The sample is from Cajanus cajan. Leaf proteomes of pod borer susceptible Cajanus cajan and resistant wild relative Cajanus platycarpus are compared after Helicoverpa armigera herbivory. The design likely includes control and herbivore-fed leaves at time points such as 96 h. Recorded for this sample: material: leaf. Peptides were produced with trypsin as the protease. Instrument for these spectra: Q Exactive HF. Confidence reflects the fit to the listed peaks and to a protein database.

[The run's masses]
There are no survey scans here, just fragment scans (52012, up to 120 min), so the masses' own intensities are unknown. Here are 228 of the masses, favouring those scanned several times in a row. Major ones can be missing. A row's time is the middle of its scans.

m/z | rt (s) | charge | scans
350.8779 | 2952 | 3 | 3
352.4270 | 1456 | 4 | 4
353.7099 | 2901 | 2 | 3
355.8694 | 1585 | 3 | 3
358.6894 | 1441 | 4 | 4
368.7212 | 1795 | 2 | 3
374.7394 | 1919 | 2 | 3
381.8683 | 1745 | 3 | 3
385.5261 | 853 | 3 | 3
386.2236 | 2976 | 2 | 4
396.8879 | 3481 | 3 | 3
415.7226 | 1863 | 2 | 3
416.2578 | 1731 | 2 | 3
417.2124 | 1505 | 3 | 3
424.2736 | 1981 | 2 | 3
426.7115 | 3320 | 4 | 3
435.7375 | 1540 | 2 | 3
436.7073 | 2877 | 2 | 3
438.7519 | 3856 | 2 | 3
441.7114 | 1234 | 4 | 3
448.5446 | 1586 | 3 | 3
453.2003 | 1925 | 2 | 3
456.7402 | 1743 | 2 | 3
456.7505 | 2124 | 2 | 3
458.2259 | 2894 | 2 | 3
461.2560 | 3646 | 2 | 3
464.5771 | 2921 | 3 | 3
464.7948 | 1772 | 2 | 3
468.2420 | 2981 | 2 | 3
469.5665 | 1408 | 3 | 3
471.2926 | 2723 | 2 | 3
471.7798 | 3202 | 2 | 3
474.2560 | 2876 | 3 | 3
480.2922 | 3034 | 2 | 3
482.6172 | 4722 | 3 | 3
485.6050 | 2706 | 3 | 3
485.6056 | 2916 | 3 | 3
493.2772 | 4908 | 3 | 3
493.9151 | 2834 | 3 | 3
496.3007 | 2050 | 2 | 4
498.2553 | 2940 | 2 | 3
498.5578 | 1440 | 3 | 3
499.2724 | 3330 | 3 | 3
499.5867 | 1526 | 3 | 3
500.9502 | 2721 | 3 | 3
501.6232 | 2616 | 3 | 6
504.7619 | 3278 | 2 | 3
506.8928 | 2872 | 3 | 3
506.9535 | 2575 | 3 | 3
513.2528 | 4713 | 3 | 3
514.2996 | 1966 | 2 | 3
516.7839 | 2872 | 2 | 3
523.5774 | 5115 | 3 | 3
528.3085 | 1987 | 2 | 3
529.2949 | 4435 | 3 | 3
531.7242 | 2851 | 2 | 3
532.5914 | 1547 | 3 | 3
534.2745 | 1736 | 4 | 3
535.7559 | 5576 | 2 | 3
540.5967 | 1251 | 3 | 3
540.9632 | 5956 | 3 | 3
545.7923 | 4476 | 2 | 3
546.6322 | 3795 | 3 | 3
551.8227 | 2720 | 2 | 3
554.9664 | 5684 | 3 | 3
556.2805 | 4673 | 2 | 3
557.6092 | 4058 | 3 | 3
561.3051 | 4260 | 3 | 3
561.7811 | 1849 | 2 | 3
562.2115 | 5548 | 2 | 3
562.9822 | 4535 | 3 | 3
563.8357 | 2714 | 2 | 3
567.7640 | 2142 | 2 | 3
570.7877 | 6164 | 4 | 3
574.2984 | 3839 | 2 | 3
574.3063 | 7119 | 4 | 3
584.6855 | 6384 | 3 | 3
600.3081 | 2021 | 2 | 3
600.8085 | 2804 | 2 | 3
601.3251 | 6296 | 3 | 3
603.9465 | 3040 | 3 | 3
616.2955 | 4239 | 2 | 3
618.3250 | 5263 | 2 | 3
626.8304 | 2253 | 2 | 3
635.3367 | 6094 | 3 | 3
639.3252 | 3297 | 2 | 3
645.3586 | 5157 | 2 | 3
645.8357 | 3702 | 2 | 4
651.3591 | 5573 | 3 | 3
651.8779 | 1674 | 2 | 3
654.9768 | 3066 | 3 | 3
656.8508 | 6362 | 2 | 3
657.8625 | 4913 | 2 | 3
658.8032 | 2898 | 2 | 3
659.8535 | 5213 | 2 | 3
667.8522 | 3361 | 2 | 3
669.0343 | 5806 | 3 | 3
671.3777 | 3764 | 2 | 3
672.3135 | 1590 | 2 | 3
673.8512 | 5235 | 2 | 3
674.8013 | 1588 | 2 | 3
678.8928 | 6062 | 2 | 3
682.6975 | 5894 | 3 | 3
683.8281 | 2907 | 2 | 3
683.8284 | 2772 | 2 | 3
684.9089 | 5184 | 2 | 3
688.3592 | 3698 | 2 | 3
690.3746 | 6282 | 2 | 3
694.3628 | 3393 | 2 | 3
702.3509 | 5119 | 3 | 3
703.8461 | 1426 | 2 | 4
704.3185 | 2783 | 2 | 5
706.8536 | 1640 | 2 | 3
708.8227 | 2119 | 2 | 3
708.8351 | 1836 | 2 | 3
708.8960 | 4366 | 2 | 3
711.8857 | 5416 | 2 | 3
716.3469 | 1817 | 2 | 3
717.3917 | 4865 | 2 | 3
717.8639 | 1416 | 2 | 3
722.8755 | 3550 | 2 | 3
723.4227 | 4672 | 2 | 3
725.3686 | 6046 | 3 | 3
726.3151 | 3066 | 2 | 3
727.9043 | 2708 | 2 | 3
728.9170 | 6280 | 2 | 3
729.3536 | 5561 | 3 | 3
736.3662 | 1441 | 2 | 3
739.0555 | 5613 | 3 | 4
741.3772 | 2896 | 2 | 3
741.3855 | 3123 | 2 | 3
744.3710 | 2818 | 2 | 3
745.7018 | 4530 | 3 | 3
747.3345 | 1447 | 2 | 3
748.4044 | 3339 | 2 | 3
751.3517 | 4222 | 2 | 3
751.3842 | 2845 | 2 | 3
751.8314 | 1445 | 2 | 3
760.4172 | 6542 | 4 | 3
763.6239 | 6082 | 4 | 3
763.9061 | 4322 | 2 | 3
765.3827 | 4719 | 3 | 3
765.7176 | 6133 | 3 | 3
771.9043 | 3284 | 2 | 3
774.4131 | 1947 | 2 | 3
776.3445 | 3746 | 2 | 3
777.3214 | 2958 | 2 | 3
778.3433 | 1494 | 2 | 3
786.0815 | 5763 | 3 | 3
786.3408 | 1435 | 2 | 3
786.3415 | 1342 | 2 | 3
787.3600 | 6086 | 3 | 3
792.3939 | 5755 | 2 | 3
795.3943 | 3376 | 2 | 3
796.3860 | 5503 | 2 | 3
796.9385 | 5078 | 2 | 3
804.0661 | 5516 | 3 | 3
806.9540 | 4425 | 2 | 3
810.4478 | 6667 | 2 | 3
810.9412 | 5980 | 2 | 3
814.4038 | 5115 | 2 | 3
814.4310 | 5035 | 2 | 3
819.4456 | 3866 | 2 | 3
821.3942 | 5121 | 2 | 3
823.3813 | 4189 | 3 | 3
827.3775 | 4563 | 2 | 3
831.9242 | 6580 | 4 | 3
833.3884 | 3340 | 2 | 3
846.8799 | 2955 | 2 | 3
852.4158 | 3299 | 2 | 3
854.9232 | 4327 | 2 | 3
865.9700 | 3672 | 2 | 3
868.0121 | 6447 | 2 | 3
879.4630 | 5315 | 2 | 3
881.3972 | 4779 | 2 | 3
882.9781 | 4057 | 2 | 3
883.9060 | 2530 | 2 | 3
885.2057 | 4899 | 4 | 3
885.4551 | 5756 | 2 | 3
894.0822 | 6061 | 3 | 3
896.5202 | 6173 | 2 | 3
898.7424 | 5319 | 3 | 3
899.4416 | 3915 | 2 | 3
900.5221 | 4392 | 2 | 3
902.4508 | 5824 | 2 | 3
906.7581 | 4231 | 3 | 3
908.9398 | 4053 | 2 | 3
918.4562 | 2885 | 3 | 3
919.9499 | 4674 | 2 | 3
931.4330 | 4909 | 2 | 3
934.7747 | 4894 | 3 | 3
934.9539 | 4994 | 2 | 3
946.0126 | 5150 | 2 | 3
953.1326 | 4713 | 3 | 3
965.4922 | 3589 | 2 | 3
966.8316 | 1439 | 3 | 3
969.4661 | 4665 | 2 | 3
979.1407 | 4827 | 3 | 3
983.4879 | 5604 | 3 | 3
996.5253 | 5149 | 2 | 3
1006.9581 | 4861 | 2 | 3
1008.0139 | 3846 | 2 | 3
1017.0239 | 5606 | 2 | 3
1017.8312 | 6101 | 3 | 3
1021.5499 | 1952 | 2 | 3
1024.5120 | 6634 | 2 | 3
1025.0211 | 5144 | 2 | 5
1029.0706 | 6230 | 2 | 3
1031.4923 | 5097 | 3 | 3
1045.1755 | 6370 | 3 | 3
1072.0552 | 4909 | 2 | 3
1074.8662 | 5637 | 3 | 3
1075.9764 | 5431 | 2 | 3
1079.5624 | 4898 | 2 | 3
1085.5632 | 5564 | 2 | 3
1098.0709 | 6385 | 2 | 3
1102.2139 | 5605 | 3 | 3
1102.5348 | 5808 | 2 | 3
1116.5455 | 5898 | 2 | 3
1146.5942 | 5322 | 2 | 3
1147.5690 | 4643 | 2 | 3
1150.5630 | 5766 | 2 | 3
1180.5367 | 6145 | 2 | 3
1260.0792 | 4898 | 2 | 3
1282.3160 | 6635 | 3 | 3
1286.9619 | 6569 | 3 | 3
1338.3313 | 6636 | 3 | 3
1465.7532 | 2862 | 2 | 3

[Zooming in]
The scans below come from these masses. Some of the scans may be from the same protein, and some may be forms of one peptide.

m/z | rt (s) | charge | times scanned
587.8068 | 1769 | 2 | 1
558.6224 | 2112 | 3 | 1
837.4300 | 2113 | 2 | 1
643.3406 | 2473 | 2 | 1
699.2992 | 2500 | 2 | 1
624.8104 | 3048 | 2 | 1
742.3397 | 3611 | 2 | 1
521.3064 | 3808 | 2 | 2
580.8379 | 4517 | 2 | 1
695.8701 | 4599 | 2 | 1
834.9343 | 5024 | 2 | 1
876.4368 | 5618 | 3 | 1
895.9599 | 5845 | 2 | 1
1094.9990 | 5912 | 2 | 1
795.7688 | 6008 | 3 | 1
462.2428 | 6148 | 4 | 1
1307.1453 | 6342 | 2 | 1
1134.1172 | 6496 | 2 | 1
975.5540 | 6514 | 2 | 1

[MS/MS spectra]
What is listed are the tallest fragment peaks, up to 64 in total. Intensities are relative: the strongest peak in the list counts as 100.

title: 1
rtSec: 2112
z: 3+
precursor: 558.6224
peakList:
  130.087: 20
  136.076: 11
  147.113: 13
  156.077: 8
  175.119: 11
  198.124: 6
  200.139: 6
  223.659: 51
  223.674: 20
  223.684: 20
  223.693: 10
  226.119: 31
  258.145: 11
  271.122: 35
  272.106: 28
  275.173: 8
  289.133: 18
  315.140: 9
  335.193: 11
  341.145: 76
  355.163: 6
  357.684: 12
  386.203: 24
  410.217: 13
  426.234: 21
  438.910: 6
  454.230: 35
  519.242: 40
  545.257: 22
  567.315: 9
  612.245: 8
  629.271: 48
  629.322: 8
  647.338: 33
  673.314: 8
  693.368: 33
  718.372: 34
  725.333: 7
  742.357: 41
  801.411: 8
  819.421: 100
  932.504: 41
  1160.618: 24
Matched peaks: y1 +K 147.113 | y2 +Q 275.173 | y4 +DE 519.242 | y5 +K 647.338 | y6 +A 718.372 | y7 +T 819.421 | y7^2 410.217 | y8 +I 932.504 | y10 +DI 1160.618 | y12^2 +PQ 693.368 | b2 +C(+57.02)K 289.133 | b5 +PQD 629.271 | b5^2 315.140 | b6 +I 742.357 | y1-NH3 130.087 | y2-NH3 258.145 | y3-H2O 386.203 | y5-H2O 629.322 | y7-H2O 801.411 | b2-H2O 271.122 | b2-NH3 272.106 | b5-NH3 612.245 | b6-NH3 725.333 | internal-PQ-CO 198.124 | internal-AK 200.139 | internal-PQ 226.119 | internal-PQD 341.145 | internal-PQDI 454.230 | internal-PQDII 567.315
Candidate peptides:
1. C(+57.02)KPQDIITAKDEQK (near certain, 99%)

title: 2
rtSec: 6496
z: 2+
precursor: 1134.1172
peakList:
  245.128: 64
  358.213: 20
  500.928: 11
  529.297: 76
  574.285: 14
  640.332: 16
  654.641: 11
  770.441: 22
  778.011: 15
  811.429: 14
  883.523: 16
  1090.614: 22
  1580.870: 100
Matched peaks: y5 529.297 | y7 +LQ 770.441 | y8 +I 883.523 | y15 1580.870 | y20^2 1090.614 | b5 574.285 | y6-NH3 640.332 | internal-PF 245.128 | internal-LPF 358.213
Candidate peptides:
1. SELPFLPSNTQAVILQPLGDK (very likely, 90%)

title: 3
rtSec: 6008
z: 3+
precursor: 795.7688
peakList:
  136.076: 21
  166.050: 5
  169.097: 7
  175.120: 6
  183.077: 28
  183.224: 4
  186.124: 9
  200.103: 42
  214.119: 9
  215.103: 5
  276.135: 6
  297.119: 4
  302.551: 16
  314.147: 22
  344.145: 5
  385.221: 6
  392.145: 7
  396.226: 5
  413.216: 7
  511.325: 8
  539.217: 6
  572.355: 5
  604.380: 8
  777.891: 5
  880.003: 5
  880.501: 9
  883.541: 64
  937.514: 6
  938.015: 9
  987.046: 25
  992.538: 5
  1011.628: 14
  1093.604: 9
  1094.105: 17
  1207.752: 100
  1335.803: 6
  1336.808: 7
Matched peaks: y1 +R 175.120 | y5 572.355 | y8 +PTL 883.541 | y9 +K 1011.628 | y11 +PV 1207.752 | y11^2 604.380 | y12 +Q 1335.803 | y15^2 +EFF 880.003 | y16^2 +D 937.514 | y17^2 +V 987.046 | y19^2 +NV 1093.604 | b2 +AQ 200.103 | b3 +N 314.147 | b4 +V 413.216 | b2-NH3 183.077 | b3-NH3 297.119 | a4 385.221 | internal-NV-CO 186.124 | internal-NV 214.119 | internal-VD 215.103 | internal-FQ 276.135 | internal-VDE 344.145 | internal-DEF 392.145 | internal-DEFF 539.217 | y15^2 M+1 880.501 | y16^2 M+1 938.015 | y19^2 M+1 1094.105 | y12 M+1 1336.808
Candidate peptides:
1. AQNVVDEFFQPVKPTLGQIVR (near certain, 99%)

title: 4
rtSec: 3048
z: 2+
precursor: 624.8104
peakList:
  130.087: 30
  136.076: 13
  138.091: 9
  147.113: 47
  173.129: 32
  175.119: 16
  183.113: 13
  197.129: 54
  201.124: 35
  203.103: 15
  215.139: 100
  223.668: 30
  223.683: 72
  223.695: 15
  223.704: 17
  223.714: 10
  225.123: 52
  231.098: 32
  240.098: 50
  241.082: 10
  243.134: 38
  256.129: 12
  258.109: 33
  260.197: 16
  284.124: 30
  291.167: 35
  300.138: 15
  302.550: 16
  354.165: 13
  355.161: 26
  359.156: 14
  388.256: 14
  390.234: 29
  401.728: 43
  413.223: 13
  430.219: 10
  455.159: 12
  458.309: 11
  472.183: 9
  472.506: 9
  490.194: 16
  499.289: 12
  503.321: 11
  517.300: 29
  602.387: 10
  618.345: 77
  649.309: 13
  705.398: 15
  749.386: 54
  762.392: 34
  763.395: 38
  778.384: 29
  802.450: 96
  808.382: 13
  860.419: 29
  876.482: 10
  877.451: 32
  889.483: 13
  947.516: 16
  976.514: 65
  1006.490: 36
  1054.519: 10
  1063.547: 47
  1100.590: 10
Matched peaks: y1 +K 147.113 | y2 +I 260.197 | y3 +Q 388.256 | y4 +E 517.300 | y5 +T 618.345 | y6 +M 749.386 | y7 +Q 877.451 | y8 +E 1006.490 | b2 +EL 243.134 | y1-NH3 130.087 | y4-H2O 499.289 | y7-NH3 860.419 | y7-H2O^2 430.219 | b2-H2O 225.123 | b3-H2O 354.165 | a2 215.139 | internal-TEQ 359.156 | internal-EQMT 490.194
Candidate peptides:
1. ELEQMTEQIK (near certain, 99%)

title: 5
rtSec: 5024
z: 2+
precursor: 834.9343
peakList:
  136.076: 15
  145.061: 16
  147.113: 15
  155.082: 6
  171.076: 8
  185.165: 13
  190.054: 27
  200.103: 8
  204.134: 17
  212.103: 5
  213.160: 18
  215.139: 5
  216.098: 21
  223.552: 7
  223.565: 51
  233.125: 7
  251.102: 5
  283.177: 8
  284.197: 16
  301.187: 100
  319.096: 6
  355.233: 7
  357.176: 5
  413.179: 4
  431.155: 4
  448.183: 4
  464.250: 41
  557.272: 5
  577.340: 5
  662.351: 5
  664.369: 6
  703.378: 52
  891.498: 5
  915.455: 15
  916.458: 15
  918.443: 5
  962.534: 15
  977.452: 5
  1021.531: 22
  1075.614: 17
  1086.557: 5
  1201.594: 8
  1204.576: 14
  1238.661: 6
Matched peaks: y1 +K 147.113 | y2 +G 204.134 | y3 +P 301.187 | y4 +Y 464.250 | y5 +L 577.340 | y6 +S 664.369 | y8 +NL 891.498 | y9 +A 962.534 | y10 +L 1075.614 | b2 +SG 145.061 | b3 +A 216.098 | y3-H2O 283.177 | b5-H2O 413.179 | internal-PG 155.082 | internal-AQ 200.103 | internal-SY 251.102 | imm Y 136.076
Candidate peptides:
1. SGAQSYLANLSLYPGK (near certain, 99%)

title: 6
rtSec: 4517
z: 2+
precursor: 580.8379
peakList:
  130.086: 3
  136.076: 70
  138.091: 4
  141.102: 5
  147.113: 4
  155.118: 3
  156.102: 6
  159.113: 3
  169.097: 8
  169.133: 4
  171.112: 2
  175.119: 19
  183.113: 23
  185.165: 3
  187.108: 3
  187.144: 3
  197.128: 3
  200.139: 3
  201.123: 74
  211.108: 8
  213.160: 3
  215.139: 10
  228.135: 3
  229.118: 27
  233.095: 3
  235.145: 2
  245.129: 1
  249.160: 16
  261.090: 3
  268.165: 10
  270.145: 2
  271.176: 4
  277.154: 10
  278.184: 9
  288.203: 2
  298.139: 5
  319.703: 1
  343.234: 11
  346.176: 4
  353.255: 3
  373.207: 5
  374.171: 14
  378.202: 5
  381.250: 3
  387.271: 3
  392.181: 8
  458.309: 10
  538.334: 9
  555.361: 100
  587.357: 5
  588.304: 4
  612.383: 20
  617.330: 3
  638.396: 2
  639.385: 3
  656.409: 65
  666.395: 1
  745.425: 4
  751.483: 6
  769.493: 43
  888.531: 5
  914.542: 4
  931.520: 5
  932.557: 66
Matched peaks: y1 +R 175.119 | y2 +L 288.203 | y3 +V 387.271 | y4 +A 458.309 | y5 +P 555.361 | y5^2 278.184 | y6 +T 656.409 | y7 +L 769.493 | y8 +Y 932.557 | b2 +EV 229.118 | b3 +Y 392.181 | y2-NH3 271.176 | y5-NH3 538.334 | y6-H2O 638.396 | y6-NH3 639.385 | y6-H2O^2 319.703 | y7-H2O 751.483 | y8-H2O 914.542 | b2-H2O 211.108 | b3-H2O 374.171 | b5-H2O 588.304 | a2 201.123 | internal-PA-CO 141.102 | internal-PA 169.097 | internal-AV 171.112 | internal-VL-CO 185.165 | internal-LT-CO 187.144 | internal-LT-H2O 197.128 | internal-VL 213.160 | internal-LT 215.139 | internal-YL-CO 249.160 | internal-PAV 268.165 | internal-TPA 270.145 | internal-YL 277.154 | internal-YLT 378.202 | internal-PAVL 381.250 | imm Y 136.076
Candidate peptides:
1. EVYLTPAVLR (near certain, 99%)

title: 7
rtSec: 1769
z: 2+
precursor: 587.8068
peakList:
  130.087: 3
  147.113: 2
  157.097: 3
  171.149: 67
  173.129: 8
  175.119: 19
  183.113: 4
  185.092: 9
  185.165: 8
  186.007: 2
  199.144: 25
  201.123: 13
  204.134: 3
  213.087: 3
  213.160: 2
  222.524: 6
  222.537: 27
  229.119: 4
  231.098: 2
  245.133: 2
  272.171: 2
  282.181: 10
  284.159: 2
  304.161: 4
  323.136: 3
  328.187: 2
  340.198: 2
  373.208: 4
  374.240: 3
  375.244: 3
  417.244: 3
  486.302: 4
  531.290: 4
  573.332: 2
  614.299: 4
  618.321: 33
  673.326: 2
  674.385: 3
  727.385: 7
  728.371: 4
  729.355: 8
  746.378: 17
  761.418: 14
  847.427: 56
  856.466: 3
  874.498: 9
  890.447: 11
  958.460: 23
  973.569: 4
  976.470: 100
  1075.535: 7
Matched peaks: y1 +R 175.119 | y2 +E 304.161 | y3 +L 417.244 | y4 +N 531.290 | y5 +S 618.321 | y6 +Q 746.378 | y7 +T 847.427 | y8 +E 976.470 | y9 +V 1075.535 | b2 +VV 199.144 | b3 +E 328.187 | y6-H2O 728.371 | y6-NH3 729.355 | y8-H2O 958.460 | a2 171.149 | internal-VE-CO 201.123 | internal-ET-H2O 213.087 | internal-VE 229.119 | internal-ET 231.098
Candidate peptides:
1. VVETQSNLER (near certain, 99%)

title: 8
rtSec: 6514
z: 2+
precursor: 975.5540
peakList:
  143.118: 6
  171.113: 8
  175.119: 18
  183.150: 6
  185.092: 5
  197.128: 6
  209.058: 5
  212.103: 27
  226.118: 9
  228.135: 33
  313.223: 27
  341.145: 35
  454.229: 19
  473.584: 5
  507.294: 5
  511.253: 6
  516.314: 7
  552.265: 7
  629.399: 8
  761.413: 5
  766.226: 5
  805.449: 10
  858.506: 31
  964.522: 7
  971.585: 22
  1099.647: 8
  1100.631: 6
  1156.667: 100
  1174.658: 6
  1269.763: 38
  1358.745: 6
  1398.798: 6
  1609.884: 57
Matched peaks: y1 +R 175.119 | y4 +EVL 516.314 | y5 +L 629.399 | y7 +TQ 858.506 | y8 +L 971.585 | y9 +Q 1099.647 | y10 +G 1156.667 | y11 +I 1269.763 | y12 +E 1398.798 | y14 +PN 1609.884 | y14^2 805.449 | b2 +LG 171.113 | b3 +G 228.135 | a2 143.118 | internal-PN 212.103 | internal-PNE 341.145 | internal-PNEIG 511.253
Candidate peptides:
1. LGGLPNEIGQLTQLEVLR (near certain, 99%)
Probably co-isolated: EAPVGFTPPELDPNTPSPIFGGSTGGLLR, 3+, precursor 975.17. Ions: b5 454.229 | y10 964.522 | y12 1174.658 | y14 1358.745

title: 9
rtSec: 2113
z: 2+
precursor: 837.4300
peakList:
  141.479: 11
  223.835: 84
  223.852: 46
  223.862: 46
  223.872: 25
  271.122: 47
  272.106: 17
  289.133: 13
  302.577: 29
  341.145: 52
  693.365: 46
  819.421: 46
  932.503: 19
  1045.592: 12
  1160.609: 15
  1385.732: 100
Same neutral mass as scan 1, in a different charge state and at about the same time. Shared peaks include that scan's b2, y7, y8, y10 and y12^2.
Matched peaks: y7 819.421 | y8 +I 932.503 | y9 +I 1045.592 | y10 +D 1160.609 | y12 +PQ 1385.732 | y12^2 693.365 | b2 +C(+57.02)K 289.133 | b2-H2O 271.122 | b2-NH3 272.106 | internal-PQD 341.145
Candidate peptides:
1. C(+57.02)KPQDIITAKDEQK (very likely, 90%)

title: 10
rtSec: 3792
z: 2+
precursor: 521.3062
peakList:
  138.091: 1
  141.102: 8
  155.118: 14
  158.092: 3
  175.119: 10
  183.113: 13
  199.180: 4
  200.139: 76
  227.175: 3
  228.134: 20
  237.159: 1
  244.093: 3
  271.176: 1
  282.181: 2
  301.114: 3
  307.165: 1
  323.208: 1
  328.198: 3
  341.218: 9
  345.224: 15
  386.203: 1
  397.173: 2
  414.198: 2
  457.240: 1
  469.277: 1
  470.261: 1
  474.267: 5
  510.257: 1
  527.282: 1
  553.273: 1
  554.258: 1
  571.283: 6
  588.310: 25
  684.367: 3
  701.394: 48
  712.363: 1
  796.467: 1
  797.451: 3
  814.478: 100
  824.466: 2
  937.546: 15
Matched peaks: y1 +R 175.119 | y3 +GI 345.224 | y4 +E 474.267 | y5 +N 588.310 | y6 +L 701.394 | y7 +L 814.478 | b2 +NI 228.134 | b3 +L 341.218 | y1-NH3 158.092 | y2-NH3 271.176 | y3-NH3 328.198 | y4-NH3 457.240 | y5-NH3 571.283 | y6-NH3 684.367 | y7-H2O 796.467 | y7-NH3 797.451 | b3-H2O 323.208 | a2 200.139 | internal-IL-CO 199.180 | internal-IL 227.175 | internal-NE 244.093 | internal-NEG 301.114 | internal-LNEG 414.198 | internal-LLNE 470.261
Candidate peptides:
1. NILLNEGIR (near certain, 99%)

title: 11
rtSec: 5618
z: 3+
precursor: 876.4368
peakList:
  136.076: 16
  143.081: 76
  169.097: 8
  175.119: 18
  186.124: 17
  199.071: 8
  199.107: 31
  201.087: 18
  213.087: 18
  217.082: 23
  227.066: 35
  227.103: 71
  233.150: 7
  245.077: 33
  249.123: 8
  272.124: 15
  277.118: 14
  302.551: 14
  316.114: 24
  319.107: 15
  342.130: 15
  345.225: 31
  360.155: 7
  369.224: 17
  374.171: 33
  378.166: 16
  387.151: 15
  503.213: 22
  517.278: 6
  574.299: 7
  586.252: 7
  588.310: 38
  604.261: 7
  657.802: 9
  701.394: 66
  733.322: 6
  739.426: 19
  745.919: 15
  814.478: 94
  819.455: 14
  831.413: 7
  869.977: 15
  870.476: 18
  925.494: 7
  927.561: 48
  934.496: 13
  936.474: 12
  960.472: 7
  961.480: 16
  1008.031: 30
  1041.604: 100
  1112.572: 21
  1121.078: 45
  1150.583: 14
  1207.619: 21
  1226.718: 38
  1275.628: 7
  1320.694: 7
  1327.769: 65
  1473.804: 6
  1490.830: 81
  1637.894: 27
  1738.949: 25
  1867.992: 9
Against scan 10, this peptide measures about 1585.69 Da heavier. The peaks in common include that scan's y1, y3, y5, y6 and y7.
Matched peaks: y1 +R 175.119 | y3 +GI 345.225 | y5 +NE 588.310 | y6 +L 701.394 | y7 +L 814.478 | y8 +I 927.561 | y9 +N 1041.604 | y10 +K(+57.02) 1226.718 | y11 +T 1327.769 | y12 +Y 1490.830 | y12^2 745.919 | y13 +F 1637.894 | y13^2 819.455 | y14 +T 1738.949 | y14^2 869.977 | y15 +E 1867.992 | y15^2 934.496 | y16^2 +F 1008.031 | y18^2 +PE 1121.078 | b2 +AA 143.081 | b3 +E 272.124 | b4 +D 387.151 | y12-NH3 1473.804 | y15-H2O^2 925.494 | y18-NH3^2 1112.572 | internal-PE-CO 199.107 | internal-AE 201.087 | internal-DP 213.087 | internal-ED-CO 217.082 | internal-ED-H2O 227.066 | internal-PE 227.103 | internal-ED 245.077 | internal-TF 249.123 | internal-EF 277.118 | internal-AED 316.114 | internal-EDP 342.130 | internal-FET-H2O 360.155 | internal-PEF 374.171 | internal-FET 378.166 | internal-PEFE 503.213 | internal-PEFET 604.261 | imm Y 136.076 | y14^2 M+1 870.476
Candidate peptides:
1. AAEDPEFETFYTK(+57.02)NILLNEGIR (very likely, 90%)

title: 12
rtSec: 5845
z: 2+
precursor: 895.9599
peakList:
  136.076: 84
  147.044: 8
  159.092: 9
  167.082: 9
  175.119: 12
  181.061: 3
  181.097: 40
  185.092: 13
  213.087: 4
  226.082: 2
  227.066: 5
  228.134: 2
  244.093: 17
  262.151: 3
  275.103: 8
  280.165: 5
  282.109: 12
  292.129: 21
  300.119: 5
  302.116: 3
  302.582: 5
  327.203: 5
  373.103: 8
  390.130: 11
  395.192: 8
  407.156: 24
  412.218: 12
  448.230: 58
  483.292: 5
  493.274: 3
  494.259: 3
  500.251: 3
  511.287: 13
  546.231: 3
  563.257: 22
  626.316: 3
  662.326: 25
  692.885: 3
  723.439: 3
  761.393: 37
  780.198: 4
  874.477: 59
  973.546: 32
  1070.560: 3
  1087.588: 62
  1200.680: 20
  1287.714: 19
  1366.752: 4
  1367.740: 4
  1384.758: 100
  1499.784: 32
Matched peaks: -
Candidate peptides: none found

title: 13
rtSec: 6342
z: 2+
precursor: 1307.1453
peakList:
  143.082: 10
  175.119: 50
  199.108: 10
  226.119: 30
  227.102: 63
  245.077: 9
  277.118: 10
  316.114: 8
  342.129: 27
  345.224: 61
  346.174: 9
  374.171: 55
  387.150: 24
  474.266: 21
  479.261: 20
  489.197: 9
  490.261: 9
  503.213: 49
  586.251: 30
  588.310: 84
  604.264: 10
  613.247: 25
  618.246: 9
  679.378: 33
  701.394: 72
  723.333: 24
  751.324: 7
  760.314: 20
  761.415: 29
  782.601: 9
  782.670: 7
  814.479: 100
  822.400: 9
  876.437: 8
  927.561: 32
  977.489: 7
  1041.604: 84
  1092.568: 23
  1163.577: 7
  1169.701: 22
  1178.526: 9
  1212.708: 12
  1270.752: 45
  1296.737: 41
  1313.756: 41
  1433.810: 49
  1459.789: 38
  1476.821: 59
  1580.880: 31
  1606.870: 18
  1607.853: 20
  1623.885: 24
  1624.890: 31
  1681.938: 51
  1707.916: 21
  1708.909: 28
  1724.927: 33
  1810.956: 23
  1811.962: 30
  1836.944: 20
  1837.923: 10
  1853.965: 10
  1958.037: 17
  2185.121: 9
Compared with scan 11, the neutral mass is about 14.01 Da lighter. The peaks in common include scan 11's b4, y1, y3, y5, y6, y7, y8 and y9. Shifted by that mass: scan 11's y10 to 1212.708, y11 to 1313.756, y12 to 1476.821, y13 to 1623.885, y14 to 1724.927.
Matched peaks: y1 +R 175.119 | y3 +GI 345.224 | y4 +E 474.266 | y5 +N 588.310 | y6 +L 701.394 | y7 +L 814.479 | y8 +I 927.561 | y9 +N 1041.604 | y10 +K(+43.01) 1212.708 | y11 +T 1313.756 | y12 +Y 1476.821 | y13 +F 1623.885 | y14 +T 1724.927 | y15 +E 1853.965 | b2 +AA 143.082 | b4 +ED 387.150 | b6 +PE 613.247 | b7 +F 760.314 | y11-NH3 1296.737 | y12-NH3 1459.789 | y13-NH3 1606.870 | y14-NH3 1707.916 | y15-NH3 1836.944 | internal-PE-CO 199.108 | internal-PE 227.102 | internal-ED 245.077 | internal-EF 277.118 | internal-AED 316.114 | internal-EDP 342.129 | internal-PEF 374.171 | internal-DPEF 489.197 | internal-PEFE 503.213 | internal-PEFET 604.264 | internal-PEFETF 751.324 | y13 M+1 1624.890 | y14-NH3 M+1 1708.909
Candidate peptides:
1. AAEDPEFETFYTK(+43.01)NILLNEGIR (very likely, 90%)

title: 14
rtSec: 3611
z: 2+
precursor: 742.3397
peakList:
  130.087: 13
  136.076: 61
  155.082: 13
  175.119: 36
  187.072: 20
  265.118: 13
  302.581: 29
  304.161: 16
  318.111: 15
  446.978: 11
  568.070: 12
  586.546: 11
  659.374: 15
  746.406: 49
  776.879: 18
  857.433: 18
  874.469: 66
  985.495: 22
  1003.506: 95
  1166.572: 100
Matched peaks: y1 +R 175.119 | y2 +E 304.161 | y5 +ELI 659.374 | y6 +S 746.406 | y7 +Q 874.469 | y8 +E 1003.506 | y9 +Y 1166.572 | b2 +DA 187.072 | b3 +M 318.111 | y7-NH3 857.433 | y8-H2O 985.495 | imm Y 136.076
Candidate peptides:
1. DAMYEQSELIER (near certain, 99%)

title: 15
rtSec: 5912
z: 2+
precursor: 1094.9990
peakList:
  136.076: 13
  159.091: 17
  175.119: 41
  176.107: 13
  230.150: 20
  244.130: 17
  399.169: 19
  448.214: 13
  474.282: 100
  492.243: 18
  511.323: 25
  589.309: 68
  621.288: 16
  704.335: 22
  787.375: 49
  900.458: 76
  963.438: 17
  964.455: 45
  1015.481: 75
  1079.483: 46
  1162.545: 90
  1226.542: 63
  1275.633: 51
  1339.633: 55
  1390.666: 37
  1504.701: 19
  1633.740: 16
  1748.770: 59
Matched peaks: y1 +R 175.119 | y3 +WL 474.282 | y4 +D 589.309 | y5 +D 704.335 | y7 +IM(+15.99) 964.455 | y8 +D 1079.483 | y9 +F 1226.542 | y10 +L 1339.633 | b4 492.243 | b5 +E 621.288 | b8 +NDL 963.438 | y6-CH4SO 787.375 | y7-CH4SO 900.458 | y8-CH4SO 1015.481 | y9-CH4SO 1162.545 | y10-CH4SO 1275.633 | y11-CH4SO 1390.666 | y12-CH4SO 1504.701 | y13-CH4SO 1633.740 | y14-CH4SO 1748.770 | internal-TK 230.150 | internal-KD 244.130 | imm W 159.091
Candidate peptides:
1. FTKDENDLFDIM(+15.99)DDWLR (near certain, 99%)

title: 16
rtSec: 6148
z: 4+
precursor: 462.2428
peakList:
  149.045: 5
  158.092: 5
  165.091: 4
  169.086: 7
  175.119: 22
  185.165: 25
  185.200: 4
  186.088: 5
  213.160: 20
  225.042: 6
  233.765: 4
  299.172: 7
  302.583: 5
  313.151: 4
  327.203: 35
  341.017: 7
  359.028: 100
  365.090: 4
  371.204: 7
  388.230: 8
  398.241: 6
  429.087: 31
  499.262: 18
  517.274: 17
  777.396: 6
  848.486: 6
Matched peaks: -
Candidate peptides: unassigned

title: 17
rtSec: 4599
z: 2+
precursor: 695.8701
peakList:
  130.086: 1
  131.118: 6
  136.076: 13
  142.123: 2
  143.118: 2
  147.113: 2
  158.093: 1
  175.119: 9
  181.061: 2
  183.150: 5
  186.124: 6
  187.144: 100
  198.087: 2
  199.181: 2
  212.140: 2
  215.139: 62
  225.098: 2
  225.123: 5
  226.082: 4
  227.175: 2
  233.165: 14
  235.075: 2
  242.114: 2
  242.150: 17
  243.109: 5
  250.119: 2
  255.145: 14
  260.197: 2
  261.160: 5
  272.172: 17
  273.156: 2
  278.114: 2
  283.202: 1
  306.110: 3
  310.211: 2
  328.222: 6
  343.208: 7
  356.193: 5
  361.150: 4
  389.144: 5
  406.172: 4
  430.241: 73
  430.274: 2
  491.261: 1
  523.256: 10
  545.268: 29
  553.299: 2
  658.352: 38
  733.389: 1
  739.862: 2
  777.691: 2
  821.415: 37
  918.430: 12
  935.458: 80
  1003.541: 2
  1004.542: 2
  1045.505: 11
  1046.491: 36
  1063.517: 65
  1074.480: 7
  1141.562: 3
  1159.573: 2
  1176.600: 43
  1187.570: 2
Matched peaks: y1 +R 175.119 | y2 +P 272.172 | y3 +A 343.208 | y4 +S 430.241 | y5 +D 545.268 | y6 +L 658.352 | y7 +Y 821.415 | y8 +N 935.458 | y9 +Q 1063.517 | y10 +I 1176.600 | b2 +TL 215.139 | b3 +I 328.222 | b6 +QNY 733.389 | y1-NH3 158.093 | y2-NH3 255.145 | y8-NH3 918.430 | y9-H2O 1045.505 | y9-NH3 1046.491 | y9-H2O^2 523.256 | y10-NH3 1159.573 | b3-H2O 310.211 | b5-NH3 553.299 | a2 187.144 | internal-LI-CO 199.181 | internal-LI 227.175 | internal-IQ 242.150 | internal-QN 243.109 | internal-NY-CO 250.119 | internal-NY 278.114 | internal-IQN 356.193 | internal-QNY 406.172 | imm Y 136.076
Candidate peptides:
1. TLIQNYLDSAPR (near certain, 99%)

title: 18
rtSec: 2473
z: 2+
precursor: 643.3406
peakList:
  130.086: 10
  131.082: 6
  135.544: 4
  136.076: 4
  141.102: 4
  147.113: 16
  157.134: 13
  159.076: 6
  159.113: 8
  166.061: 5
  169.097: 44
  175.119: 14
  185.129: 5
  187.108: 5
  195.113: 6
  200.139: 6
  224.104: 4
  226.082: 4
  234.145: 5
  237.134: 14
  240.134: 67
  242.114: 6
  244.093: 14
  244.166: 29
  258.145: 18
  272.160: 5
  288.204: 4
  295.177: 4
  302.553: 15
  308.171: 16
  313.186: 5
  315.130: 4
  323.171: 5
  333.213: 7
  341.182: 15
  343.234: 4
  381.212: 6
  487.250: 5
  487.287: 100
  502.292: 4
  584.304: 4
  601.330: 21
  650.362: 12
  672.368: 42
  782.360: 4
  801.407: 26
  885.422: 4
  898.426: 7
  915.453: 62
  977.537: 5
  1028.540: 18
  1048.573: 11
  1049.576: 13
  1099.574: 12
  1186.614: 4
Matched peaks: y1 +K 147.113 | y3 +SV 333.213 | y5 +PG 487.287 | y6 +N 601.330 | y7 +A 672.368 | y8 +E 801.407 | y9 +N 915.453 | y10 +L 1028.540 | y11 +A 1099.574 | y12 +S 1186.614 | b2 +VS 187.108 | b3 +A 258.145 | y1-NH3 130.086 | y6-NH3 584.304 | y9-NH3 898.426 | b2-H2O 169.097 | b3-H2O 240.134 | b8-NH3 782.360 | a2 159.113 | internal-SA-CO 131.082 | internal-AL-CO 157.134 | internal-SA 159.076 | internal-AL 185.129 | internal-PGS-H2O 224.104 | internal-NE-H2O 226.082 | internal-PGS 242.114 | internal-NE 244.093 | internal-SAL 272.160 | internal-NEA 315.130 | internal-PGSV 341.182
Candidate peptides:
1. VSALNEANPGSVK (near certain, 99%)

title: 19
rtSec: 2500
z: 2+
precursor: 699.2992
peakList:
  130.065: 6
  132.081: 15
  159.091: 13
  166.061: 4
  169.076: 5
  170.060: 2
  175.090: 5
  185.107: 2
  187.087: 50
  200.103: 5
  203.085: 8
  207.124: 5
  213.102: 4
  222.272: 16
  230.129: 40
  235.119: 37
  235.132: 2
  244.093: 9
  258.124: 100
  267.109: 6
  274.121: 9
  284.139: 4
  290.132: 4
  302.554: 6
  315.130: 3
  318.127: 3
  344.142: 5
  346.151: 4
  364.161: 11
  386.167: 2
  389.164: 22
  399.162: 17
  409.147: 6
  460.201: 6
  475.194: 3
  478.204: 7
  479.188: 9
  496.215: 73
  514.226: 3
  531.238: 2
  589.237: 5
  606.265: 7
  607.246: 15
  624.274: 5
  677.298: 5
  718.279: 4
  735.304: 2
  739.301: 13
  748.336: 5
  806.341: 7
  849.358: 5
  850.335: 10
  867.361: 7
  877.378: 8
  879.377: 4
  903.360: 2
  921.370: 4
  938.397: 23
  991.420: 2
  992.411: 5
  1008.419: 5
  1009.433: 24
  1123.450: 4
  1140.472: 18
Matched peaks: y3 +HEN 399.162 | y4 +P 496.215 | y5 +Q 624.274 | y6 +D 739.301 | y7 +Q 867.361 | y8 +A 938.397 | y9 +A 1009.433 | y10 +M 1140.472 | b2 +AW 258.124 | b3 +M 389.164 | b4 +A 460.201 | b5 +A 531.238 | y2-H2O 244.093 | y4-H2O 478.204 | y4-NH3 479.188 | y5-H2O 606.265 | y5-NH3 607.246 | y7-NH3 850.335 | y8-NH3 921.370 | y9-H2O 991.420 | y9-NH3 992.411 | y10-NH3 1123.450 | a2 230.129 | internal-MA-CO 175.090 | internal-AQ 200.103 | internal-MA 203.085 | internal-PH-CO 207.124 | internal-PH 235.119 | internal-HE 267.109 | internal-MAA 274.121 | internal-WM-CO 290.132 | internal-AQD 315.130 | internal-WM 318.127 | internal-PHE-H2O 346.151 | internal-PHE 364.161 | internal-AAQD 386.167 | imm W 159.091
Candidate peptides:
1. AWMAAQDQPHEN (near certain, 99%)

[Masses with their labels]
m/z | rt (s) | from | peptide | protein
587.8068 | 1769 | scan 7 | VVETQSNLER | Nuclear pore glycoprotein p62 (A0A151R354)
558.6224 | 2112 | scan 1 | C(+57.02)KPQDIITAKDEQK | rps4
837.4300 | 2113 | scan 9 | C(+57.02)KPQDIITAKDEQK | rps4
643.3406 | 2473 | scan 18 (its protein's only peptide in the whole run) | VSALNEANPGSVK | UPF0424 protein C1orf128 family (A0A151QPC0) (rests on one peptide)
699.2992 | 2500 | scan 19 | AWMAAQDQPHEN | psbD
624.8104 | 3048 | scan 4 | ELEQMTEQIK | Nuclear pore glycoprotein p62 (A0A151R354)
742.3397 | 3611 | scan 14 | DAMYEQSELIER | Nuclear pore glycoprotein p62 (A0A151R354)
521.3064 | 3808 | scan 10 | NILLNEGIR | psbD
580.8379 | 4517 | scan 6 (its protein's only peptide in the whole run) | EVYLTPAVLR | Protein mago nashi isogeny (A0A151R6Y2) (rests on one peptide)
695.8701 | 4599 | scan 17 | TLIQNYLDSAPR | rps4
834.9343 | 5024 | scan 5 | SGAQSYLANLSLYPGK | Protein COFACTOR ASSEMBLY OF COMPLEX C SUBUNIT B CCB4, chloroplastic (A0A151TFV2)
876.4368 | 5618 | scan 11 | AAEDPEFETFYTK(+57.02)NILLNEGIR | psbD
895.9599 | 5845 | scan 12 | not assigned | -
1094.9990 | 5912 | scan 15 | FTKDENDLFDIM(+15.99)DDWLR | psbD
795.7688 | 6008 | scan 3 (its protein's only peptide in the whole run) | AQNVVDEFFQPVKPTLGQIVR | Peroxisome biogenesis protein 22 (A0A151R6K5) (rests on one peptide)
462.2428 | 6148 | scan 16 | not assigned | -
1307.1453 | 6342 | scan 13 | AAEDPEFETFYTK(+43.01)NILLNEGIR | psbD
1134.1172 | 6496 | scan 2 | SELPFLPSNTQAVILQPLGDK | Protein COFACTOR ASSEMBLY OF COMPLEX C SUBUNIT B CCB4, chloroplastic (A0A151TFV2)
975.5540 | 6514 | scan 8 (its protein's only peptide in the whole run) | LGGLPNEIGQLTQLEVLR | LRR repeats and ubiquitin-like domain-containing protein At2g30105 family (A0A151RC29) (rests on one peptide)

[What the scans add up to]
- Scans 1, 9 and 17: 2 peptides of Small ribosomal subunit protein uS4c (rps4, A0A151S242). These scans cover residues 130-143 and 146-157 of its 201 residues.
- Scans 2 and 5: 2 peptides of Protein COFACTOR ASSEMBLY OF COMPLEX C SUBUNIT B CCB4, chloroplastic (KK1_012212, A0A151TFV2). These scans cover residues 243-279 of its 313 residues.
- Scans 4, 7 and 14: 3 peptides of Nuclear pore glycoprotein p62 (KK1_041894, A0A151R354). These scans cover residues 547-556 and 600-621 of its 696 residues.
- Scans 10, 11, 13, 15 and 19: 4 peptides of Photosystem II D2 protein (psbD, A0A1D8DAR2). These scans cover residues 8-24 and 306-339 of its 353 residues.